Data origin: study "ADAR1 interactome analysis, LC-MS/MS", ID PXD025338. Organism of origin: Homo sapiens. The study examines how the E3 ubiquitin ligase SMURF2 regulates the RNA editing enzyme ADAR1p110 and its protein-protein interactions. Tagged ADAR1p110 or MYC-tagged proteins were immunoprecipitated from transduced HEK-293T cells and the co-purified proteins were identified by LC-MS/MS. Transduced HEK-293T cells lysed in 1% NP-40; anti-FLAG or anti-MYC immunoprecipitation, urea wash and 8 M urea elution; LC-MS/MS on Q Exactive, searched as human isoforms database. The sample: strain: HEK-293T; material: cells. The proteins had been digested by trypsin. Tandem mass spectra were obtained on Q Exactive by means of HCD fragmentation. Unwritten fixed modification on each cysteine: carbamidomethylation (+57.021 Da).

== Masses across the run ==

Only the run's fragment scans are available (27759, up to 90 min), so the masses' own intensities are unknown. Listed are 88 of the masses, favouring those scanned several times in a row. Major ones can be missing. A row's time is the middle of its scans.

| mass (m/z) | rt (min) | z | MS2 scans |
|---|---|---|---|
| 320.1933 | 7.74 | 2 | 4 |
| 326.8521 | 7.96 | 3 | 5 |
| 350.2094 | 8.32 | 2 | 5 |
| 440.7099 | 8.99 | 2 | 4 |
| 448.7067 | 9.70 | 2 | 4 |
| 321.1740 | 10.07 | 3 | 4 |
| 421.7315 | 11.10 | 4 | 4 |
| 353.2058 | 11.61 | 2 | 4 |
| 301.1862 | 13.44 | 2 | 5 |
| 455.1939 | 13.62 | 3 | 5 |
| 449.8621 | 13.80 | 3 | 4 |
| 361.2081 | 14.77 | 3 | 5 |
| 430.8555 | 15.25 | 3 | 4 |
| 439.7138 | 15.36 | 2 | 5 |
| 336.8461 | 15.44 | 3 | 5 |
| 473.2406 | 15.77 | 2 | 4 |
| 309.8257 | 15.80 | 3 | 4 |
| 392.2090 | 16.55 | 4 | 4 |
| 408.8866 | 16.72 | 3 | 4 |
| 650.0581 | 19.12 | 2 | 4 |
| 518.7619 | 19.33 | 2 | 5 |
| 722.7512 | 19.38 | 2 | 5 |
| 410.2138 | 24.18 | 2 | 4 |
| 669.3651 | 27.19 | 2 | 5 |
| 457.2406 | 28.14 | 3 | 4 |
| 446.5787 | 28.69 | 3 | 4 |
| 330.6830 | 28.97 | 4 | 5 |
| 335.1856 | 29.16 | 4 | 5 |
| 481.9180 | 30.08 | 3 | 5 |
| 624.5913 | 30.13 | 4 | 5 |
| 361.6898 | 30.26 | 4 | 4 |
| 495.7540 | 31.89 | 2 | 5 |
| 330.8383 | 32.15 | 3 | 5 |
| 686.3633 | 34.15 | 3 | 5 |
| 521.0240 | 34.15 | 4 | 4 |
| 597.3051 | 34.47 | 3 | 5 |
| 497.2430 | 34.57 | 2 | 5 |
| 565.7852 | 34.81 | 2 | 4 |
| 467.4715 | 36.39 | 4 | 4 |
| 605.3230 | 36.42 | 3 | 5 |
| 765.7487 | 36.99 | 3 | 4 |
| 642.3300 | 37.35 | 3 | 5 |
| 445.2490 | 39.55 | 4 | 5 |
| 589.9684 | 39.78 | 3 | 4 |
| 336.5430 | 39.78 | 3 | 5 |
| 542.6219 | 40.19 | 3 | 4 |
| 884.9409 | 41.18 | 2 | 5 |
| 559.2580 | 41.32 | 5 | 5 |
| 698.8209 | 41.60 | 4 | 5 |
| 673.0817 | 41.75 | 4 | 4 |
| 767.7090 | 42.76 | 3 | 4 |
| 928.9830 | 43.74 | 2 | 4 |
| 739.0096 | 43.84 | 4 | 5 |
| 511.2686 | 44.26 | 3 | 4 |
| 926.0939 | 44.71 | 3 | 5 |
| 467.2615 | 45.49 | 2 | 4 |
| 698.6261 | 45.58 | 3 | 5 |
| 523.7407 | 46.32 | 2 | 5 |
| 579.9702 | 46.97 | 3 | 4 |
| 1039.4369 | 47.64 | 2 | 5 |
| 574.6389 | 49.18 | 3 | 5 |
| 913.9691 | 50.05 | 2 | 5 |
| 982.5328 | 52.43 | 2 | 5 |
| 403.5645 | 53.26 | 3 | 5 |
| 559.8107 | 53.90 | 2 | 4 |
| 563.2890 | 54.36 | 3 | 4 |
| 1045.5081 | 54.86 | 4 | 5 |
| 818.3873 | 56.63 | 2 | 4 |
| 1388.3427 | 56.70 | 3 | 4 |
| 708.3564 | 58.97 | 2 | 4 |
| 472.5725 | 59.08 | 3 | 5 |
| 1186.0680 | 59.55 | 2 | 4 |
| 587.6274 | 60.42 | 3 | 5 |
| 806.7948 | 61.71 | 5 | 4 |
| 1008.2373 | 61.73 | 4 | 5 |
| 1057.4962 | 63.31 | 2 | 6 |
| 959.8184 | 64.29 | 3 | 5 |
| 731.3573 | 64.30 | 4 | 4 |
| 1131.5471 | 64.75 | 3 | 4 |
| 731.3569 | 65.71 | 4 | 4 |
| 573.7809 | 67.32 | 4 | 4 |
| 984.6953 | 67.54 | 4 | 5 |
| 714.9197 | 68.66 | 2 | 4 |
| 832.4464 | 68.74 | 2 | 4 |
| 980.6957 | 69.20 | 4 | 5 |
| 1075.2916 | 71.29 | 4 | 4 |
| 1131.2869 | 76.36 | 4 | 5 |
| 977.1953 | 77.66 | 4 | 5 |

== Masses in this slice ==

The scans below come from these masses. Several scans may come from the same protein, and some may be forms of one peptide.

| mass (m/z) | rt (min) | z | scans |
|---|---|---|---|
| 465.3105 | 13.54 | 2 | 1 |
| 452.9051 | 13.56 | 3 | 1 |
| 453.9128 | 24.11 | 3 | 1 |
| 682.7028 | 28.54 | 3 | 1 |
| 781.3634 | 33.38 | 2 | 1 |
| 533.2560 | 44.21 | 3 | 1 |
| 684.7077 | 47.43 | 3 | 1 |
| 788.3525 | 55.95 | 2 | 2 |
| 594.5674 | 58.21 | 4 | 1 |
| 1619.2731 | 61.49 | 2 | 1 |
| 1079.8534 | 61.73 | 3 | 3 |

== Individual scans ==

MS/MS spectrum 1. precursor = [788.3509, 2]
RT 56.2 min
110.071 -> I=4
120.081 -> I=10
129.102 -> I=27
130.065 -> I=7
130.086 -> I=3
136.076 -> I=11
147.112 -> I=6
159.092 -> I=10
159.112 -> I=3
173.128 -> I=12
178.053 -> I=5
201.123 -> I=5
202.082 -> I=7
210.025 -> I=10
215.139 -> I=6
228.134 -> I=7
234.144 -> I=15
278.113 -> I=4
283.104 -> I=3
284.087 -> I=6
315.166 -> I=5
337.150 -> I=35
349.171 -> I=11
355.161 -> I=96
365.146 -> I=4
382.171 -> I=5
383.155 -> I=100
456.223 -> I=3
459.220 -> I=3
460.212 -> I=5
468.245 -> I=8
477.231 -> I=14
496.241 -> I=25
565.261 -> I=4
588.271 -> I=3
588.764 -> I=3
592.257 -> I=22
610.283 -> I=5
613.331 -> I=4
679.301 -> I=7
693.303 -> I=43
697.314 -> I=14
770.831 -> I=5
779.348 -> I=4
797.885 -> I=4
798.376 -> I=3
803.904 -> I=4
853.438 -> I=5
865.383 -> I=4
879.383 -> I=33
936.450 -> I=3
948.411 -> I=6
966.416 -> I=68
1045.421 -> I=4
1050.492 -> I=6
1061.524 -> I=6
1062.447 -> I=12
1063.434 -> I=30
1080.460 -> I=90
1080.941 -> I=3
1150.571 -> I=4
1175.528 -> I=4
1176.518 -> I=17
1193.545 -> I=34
Assigned peaks: nothing assigned
Peptide candidates: no peptide assigned

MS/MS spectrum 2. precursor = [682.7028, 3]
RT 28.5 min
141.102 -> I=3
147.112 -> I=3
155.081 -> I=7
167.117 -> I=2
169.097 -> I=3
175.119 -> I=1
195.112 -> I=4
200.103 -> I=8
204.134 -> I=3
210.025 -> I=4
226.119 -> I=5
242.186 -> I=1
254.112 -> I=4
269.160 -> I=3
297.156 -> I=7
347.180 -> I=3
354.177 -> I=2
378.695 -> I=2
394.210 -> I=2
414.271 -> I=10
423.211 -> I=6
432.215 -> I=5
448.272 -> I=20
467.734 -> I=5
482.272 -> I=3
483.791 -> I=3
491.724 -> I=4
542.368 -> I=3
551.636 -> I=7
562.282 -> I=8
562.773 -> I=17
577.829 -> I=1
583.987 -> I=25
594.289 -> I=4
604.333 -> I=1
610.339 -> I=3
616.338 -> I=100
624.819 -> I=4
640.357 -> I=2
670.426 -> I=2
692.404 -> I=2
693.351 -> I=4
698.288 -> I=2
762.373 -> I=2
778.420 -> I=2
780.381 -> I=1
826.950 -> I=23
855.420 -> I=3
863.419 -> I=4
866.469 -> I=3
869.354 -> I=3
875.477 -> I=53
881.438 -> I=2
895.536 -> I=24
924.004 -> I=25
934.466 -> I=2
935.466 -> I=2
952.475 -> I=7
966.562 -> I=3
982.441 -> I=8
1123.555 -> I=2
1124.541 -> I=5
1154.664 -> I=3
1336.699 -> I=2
Assigned peaks: 141.102 internal AP-28, 147.112 y1, 167.117 internal PP-28, 169.097 internal AP, 195.112 internal PP, 200.103 b3, 204.134 y2, 226.119 internal PQ, 269.160 a4, 297.156 b4, 354.177 internal PQQ, 394.210 b5, 414.271 y4, 448.272 y8^2+, 482.272 internal PQQK, 483.791 y9^2+, 542.368 y5, 577.829 y11^2+, 616.338 y19^3+, 670.426 y6, 692.404 internal PQQKPI, 778.420 y16^2+, 826.950 y17^2+, 866.469 y18-18^2+, 875.477 y18^2+, 895.536 y8, 924.004 y19^2+, 966.562 y9, 1154.664 y11
Peptide candidates:
1) AGAPPPSGSAVSTAPQQKPIGK [99%]

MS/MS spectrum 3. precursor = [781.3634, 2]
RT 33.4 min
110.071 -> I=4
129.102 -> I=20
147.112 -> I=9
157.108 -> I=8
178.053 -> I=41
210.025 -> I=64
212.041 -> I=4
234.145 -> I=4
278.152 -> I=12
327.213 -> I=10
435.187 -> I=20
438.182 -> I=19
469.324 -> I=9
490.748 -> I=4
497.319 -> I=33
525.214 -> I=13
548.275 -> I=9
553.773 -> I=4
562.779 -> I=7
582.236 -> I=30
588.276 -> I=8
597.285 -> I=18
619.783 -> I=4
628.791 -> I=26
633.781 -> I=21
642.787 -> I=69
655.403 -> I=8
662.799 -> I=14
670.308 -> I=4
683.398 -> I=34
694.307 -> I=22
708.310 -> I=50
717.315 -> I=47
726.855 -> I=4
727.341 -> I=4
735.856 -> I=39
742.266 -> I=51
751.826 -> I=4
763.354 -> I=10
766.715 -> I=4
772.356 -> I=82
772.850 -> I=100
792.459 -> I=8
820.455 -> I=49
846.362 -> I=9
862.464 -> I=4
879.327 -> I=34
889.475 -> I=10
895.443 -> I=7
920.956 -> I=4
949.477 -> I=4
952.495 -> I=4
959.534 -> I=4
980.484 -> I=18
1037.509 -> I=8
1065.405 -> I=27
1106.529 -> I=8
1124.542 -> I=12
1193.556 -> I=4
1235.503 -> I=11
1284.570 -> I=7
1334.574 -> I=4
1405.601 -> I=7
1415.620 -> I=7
Assigned peaks: 110.071 imm. H, 129.102 y1-18, 147.112 y1, 278.152 y2, 327.213 b3, 438.182 y3, 469.324 a5, 490.748 b8^2+, 497.319 b5, 525.214 y4, 553.773 b10-18^2+, 562.779 b10^2+, 582.236 y5, 633.781 b11-18^2+, 642.787 b11^2+, 655.403 a6, 683.398 b6, 694.307 y12-18^2+, 708.310 b12^2+, 742.266 y6, 772.356 parent-18^2+, 772.850 parent-17^2+, 792.459 a7, 820.455 b7, 879.327 y7, 952.495 a8, 980.484 b8, 1037.509 b9, 1065.405 y8, 1106.529 b10-18, 1124.542 b10, 1235.503 y10, 1284.570 b11, 1334.574 y11, 1405.601 y12, 1415.620 b12
Peptide candidates:
1) RAVGIWHCGSCMK [99%]

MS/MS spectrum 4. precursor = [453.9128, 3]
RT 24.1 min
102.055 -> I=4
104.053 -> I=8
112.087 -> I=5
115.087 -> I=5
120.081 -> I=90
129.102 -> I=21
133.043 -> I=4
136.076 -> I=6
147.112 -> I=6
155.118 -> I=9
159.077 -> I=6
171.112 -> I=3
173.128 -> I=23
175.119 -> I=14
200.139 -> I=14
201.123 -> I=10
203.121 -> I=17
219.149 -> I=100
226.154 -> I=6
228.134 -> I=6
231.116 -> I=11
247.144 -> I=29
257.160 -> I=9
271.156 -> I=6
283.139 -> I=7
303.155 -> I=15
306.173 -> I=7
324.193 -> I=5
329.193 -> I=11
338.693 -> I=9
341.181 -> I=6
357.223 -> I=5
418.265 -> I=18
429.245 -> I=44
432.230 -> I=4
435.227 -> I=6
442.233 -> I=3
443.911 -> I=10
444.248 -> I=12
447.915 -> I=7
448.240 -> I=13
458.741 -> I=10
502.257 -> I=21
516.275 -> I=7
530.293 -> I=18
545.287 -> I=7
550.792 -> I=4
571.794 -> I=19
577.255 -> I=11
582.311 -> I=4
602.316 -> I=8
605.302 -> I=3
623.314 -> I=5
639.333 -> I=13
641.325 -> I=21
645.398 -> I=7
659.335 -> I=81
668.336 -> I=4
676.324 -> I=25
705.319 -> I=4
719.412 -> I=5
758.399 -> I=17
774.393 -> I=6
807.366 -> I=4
Assigned peaks: 112.087 imm. R-17, 136.076 imm. Y, 173.128 a2, 175.119 y1, 201.123 b2, 271.156 b5^2+, 329.193 y3, 357.223 b3, 447.915 parent-18^3+, 448.240 parent-17^3+, 458.741 y9^2+, 502.257 y10^2+, 516.275 b10^2+, 571.794 y11-17^2+, 582.311 y6-17, 639.333 y7-17
Peptide candidates:
1) SLRSPYGGGRPGR [99%]

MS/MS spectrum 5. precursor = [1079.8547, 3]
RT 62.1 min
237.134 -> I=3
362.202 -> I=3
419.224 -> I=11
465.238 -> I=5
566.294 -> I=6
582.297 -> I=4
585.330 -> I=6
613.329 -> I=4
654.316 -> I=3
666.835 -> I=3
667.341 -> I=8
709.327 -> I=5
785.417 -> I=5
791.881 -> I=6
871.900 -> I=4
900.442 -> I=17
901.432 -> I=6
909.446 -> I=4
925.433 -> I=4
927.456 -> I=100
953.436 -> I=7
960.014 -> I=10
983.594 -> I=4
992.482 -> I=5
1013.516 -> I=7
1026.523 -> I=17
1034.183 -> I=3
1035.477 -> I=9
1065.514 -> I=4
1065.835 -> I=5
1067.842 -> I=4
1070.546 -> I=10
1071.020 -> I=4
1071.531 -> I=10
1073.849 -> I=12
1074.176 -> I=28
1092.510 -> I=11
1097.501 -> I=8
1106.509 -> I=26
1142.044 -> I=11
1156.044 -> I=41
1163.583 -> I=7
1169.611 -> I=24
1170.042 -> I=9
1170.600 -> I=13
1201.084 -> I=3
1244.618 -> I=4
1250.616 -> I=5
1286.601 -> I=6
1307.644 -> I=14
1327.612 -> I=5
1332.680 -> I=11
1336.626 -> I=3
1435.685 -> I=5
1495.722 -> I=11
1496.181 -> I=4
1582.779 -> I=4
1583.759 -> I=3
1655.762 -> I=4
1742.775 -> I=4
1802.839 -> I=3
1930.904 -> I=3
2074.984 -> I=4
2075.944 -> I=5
Assigned peaks: 362.202 y4, 419.224 y5, 566.294 y6, 585.330 b5, 667.341 y7, 785.417 b7, 900.442 b8, 909.446 y9-18, 927.456 y9, 1073.849 parent-18^3+, 1074.176 parent-17^3+, 1156.044 b20^2+, 1327.612 b23-18^2+, 1336.626 b23^2+
Peptide candidates:
1) ISRVEAEDVGVYYCAN[Deamidated]LQELPYTFGGGTK [60%]
2) ISRVEAEDVGVYYCANLQ[Deamidated]ELPYTFGGGTK [10%]
3) none of these [30%]
These differ only in where the modification sits.

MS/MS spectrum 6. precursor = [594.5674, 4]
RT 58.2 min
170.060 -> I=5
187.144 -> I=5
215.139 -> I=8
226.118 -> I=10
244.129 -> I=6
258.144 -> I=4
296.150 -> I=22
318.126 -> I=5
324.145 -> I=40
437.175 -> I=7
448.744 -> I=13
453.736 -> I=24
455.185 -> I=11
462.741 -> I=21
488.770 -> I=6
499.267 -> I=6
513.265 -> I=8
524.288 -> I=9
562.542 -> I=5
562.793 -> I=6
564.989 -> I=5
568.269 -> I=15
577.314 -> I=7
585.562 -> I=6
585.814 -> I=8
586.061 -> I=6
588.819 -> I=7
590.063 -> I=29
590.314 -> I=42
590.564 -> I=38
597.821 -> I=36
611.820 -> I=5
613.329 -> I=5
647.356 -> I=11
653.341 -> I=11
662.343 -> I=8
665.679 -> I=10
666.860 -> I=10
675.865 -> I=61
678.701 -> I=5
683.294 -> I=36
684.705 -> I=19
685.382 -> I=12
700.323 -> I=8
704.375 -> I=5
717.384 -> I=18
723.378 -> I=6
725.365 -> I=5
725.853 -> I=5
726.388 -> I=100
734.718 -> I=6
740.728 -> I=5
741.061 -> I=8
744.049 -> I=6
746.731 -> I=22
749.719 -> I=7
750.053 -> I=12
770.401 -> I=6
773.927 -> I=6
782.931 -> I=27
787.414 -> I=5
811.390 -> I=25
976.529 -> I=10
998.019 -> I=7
Assigned peaks: 187.144 internal LT-28, 215.139 internal LT, 244.129 internal DK, 258.144 internal TGV, 296.150 a2, 318.126 internal WM, 324.145 b2, 437.175 b3-18, 453.736 b7-18^2+, 455.185 b3, 462.741 b7^2+, 488.770 y9^2+, 513.265 b8^2+, 524.288 y10^2+, 564.989 y16^3+, 568.269 b4, 588.819 y11-18^2+, 590.063 parent-18^4+, 590.314 parent-17^4+, 590.564 parent-17^4+ isotope, 597.821 y11^2+, 647.356 y12^2+, 665.679 b18^3+, 666.860 y13-18^2+, 675.865 y13^2+, 683.294 b5, 684.705 y19^3+, 717.384 y14-18^2+, 723.378 y7, 726.388 y14^2+, 746.731 y20^3+, 773.927 y15-18^2+, 782.931 y15^2+, 811.390 b6, 976.529 y9, 998.019 b18^2+
Peptide candidates:
1) HWMLDKLTGVFAPRPSTGPHK [99%]

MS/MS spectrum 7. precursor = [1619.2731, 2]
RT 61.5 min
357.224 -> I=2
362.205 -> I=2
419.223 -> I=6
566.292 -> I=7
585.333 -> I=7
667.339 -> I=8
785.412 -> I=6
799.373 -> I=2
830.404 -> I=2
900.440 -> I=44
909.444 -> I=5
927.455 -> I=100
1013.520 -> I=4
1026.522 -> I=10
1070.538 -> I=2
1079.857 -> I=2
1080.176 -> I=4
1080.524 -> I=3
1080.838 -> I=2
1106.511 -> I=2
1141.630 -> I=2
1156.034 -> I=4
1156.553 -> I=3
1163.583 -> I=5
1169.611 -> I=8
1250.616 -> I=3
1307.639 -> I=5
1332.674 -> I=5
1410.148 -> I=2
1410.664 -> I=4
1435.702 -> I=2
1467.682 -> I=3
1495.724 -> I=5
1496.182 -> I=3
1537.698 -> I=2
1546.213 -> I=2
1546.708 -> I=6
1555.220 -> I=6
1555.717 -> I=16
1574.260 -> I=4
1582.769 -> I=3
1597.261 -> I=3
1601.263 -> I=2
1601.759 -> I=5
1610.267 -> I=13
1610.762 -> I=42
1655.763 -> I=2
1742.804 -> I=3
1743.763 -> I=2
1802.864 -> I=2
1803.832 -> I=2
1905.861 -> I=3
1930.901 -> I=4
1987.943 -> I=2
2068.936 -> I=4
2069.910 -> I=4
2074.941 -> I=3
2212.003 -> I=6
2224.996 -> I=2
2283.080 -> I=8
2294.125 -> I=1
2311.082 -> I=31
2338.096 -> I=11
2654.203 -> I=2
Assigned peaks: 357.224 b3, 362.205 y4, 419.223 y5, 566.292 y6, 585.333 b5, 667.339 y7, 785.412 b7, 830.404 y8, 900.440 b8, 909.444 y9-18, 927.455 y9, 1156.034 b20^2+, 1410.148 b24^2+, 1537.698 b28-17^2+, 1546.213 b28^2+, 1546.708 b28^2+ isotope, 1610.267 parent-18^2+, 1610.762 parent-17^2+, 2068.936 b18, 2283.080 a20, 2311.082 b20, 2338.096 y21
Peptide candidates:
1) ISRVEAEDVGVYYCANLQ[Deamidated]ELPYTFGGGTK [40%]
2) ISRVEAEDVGVYYCAN[Deamidated]LQELPYTFGGGTK [35%]
3) none of these [25%]
These differ only in where the modification sits.

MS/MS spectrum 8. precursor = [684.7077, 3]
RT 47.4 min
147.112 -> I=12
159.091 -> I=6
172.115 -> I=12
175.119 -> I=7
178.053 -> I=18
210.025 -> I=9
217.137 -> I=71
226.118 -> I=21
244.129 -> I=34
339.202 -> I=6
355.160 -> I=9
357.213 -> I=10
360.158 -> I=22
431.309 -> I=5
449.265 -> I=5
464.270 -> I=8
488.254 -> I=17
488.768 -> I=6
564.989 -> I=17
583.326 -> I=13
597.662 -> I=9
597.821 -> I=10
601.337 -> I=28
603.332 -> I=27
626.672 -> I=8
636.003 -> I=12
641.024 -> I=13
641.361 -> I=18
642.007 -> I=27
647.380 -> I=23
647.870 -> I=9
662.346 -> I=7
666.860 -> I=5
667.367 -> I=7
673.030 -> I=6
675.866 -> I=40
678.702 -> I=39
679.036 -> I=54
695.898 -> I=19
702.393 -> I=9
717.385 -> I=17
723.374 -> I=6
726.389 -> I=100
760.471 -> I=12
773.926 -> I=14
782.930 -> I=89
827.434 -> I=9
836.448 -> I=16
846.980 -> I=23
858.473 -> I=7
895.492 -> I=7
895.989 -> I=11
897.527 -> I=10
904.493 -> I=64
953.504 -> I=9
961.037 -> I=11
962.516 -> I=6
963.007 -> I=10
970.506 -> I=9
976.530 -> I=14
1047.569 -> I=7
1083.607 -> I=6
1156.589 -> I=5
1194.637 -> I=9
Against scan 6, this peptide measures about 323.14 Da lighter. Shared peaks include scan 6's y7, y9, y9^2+, y11^2+, y13^2+, y14^2+, y15^2+ and y16^3+. Shifted by that mass, divided by the ion's charge: that scan's b5 to 360.158 (b3 here), b6 to 488.254 (b4 here), b18^2+ to 836.448 (b16^2+ here).
Assigned peaks: 147.112 y1, 217.137 a2, 244.129 internal DK, 357.213 internal LDK, 360.158 b3, 488.254 b4, 488.768 y9^2+, 564.989 y16^3+, 583.326 b5-18, 597.821 y11^2+, 601.337 b5, 603.332 y17^3+, 641.024 y18^3+, 641.361 y18^3+ isotope, 666.860 y13-18^2+, 667.367 y13-18^2+ isotope, 675.866 y13^2+, 678.702 parent-18^3+, 679.036 parent-17^3+, 717.385 y14-18^2+, 723.374 y7, 726.389 y14^2+, 773.926 y15-18^2+, 782.930 y15^2+, 827.434 b16-18^2+, 836.448 b16^2+, 846.980 y16^2+, 858.473 b8, 895.492 y17-18^2+, 895.989 y17-18^2+ isotope, 904.493 y17^2+, 953.504 b18^2+, 961.037 y18^2+, 976.530 y9, 1047.569 y10, 1194.637 y11
Peptide candidates:
1) MLDKLTGVFAPRPSTGPHK [99%]

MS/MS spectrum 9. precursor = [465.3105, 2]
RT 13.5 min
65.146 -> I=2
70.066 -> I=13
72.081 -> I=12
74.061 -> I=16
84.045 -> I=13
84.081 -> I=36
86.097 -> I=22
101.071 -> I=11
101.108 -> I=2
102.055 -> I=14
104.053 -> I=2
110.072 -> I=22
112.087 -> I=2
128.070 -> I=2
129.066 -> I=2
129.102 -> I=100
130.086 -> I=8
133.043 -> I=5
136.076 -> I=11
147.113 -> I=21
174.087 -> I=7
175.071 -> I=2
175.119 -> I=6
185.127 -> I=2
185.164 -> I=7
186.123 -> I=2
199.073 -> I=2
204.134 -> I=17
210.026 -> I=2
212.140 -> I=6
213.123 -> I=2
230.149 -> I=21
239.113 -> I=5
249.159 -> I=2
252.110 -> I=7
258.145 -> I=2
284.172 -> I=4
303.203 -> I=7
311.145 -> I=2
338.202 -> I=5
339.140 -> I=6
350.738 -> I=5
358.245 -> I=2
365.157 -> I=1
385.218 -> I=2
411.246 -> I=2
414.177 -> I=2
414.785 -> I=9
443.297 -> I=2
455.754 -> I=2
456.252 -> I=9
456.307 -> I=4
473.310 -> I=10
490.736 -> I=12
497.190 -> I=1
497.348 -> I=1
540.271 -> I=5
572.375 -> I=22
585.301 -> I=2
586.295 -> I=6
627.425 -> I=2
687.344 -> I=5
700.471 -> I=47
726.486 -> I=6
Assigned peaks: 72.081 imm. V, 74.061 a1, 84.081 imm. K-17, 86.097 imm. L/I, 101.108 imm. K, 129.102 y1-18, 130.086 y1-17, 147.113 y1, 186.123 y2-18, 204.134 y2, 212.140 b2-18, 213.123 b2-17, 230.149 b2, 249.159 b5-17^2+, 303.203 y3, 350.738 y7^2+, 358.245 b3, 414.785 y8^2+, 456.307 parent-18^2+, 473.310 y5, 572.375 y6, 700.471 y7, 726.486 b7
Peptide candidates:
1) TKKVGIVGK [99%]

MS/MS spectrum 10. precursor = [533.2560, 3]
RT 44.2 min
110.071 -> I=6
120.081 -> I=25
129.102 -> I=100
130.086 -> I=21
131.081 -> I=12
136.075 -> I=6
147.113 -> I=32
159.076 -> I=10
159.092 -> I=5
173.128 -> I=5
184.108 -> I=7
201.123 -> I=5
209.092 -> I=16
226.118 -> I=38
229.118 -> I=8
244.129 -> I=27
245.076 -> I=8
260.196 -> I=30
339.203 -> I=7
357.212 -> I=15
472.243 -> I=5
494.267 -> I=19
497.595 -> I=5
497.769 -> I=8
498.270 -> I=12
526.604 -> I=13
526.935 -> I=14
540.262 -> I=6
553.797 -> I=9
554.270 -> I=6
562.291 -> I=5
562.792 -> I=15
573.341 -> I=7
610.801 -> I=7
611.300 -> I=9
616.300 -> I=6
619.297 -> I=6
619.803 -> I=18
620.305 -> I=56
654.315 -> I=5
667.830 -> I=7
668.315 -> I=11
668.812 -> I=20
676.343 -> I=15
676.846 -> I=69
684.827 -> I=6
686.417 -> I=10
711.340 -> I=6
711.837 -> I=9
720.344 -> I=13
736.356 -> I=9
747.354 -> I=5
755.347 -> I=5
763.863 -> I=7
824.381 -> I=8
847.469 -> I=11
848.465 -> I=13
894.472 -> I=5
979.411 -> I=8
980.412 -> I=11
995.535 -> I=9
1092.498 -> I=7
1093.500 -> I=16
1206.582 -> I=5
Assigned peaks: 110.071 imm. H, 131.081 a2, 159.076 b2, 159.092 imm. W, 540.262 b10^2+, 616.300 y5, 684.827 y11^2+, 711.340 y12-18^2+, 711.837 y12-17^2+, 720.344 y12^2+, 755.347 y13-17^2+, 763.863 y13^2+
Peptide candidates:
1) ASAGECLRHPWLNS [90%]

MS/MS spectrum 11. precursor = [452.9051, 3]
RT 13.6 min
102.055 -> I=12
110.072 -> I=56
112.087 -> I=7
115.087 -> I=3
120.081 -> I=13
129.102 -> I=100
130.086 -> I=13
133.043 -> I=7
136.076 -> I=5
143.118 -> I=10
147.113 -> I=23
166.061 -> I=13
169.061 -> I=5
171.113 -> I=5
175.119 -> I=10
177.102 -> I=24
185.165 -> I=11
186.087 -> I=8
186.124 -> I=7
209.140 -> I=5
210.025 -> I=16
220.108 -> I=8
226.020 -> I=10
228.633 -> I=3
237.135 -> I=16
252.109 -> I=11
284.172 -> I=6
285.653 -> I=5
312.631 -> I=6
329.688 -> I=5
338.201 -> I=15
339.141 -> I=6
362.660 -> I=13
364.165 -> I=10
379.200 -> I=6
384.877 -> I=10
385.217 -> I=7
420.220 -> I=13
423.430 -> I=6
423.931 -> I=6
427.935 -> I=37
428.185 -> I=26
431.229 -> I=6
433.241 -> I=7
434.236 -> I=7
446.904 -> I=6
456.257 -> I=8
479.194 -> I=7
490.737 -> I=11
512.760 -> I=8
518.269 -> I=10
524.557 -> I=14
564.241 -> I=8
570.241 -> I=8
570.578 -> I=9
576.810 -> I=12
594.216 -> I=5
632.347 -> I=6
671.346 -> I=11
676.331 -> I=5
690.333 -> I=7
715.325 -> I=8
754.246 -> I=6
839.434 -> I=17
Assigned peaks: 110.072 imm. H, 120.081 imm. F, 129.102 y1-18, 130.086 y1-17, 147.113 y1, 177.102 a2, 285.653 y5^2+, 384.877 y11^3+, 420.220 y8^2+, 433.241 y4, 446.904 parent-18^3+, 512.760 y10^2+, 518.269 b5, 576.810 y11^2+, 671.346 y6, 839.434 y8
Peptide candidates:
1) GFKGQPATHGQTK [99%]

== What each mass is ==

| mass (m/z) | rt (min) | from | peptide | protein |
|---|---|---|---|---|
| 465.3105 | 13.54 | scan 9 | TKKVGIVGK | RPL37A |
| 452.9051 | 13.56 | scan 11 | GFKGQPATHGQTK | MRPL3 |
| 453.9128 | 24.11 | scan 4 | SLRSPYGGGRPGR | RPS9 |
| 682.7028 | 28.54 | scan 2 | AGAPPPSGSAVSTAPQQKPIGK | SRPK2 |
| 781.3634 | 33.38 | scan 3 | RAVGIWHCGSCMK | RPL37A |
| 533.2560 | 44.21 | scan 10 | ASAGECLRHPWLNS | SRPK2 |
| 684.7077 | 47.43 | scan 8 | MLDKLTGVFAPRPSTGPHK | RPS4X (or a close relative) |
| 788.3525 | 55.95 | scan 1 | no label | - |
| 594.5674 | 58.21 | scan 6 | HWMLDKLTGVFAPRPSTGPHK | RPS4X (or a close relative) |
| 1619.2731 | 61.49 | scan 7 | ISRVEAEDVGVYYCANLQ[Deamidated]ELPYTFGGGTK (only a guess) | - |
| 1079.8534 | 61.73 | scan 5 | ISRVEAEDVGVYYCAN[Deamidated]LQELPYTFGGGTK (uncertain) | - |

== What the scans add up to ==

- Scans 2 and 10: 2 peptides of SRSF protein kinase 2 (SRPK2, P78362). These scans cover residues 242-263 and 675-688 of its 688 residues.
- Scans 3 and 9: 2 peptides of Large ribosomal subunit protein eL43 (RPL37A, P61513). These scans cover residues 5-13 and 50-62 of its 92 residues.
- Scans 6 and 8: 2 peptides of Small ribosomal subunit protein eS4, X isoform (RPS4X, P62701). These scans cover residues 17-37 of its 263 residues. Each could also come from a close relative.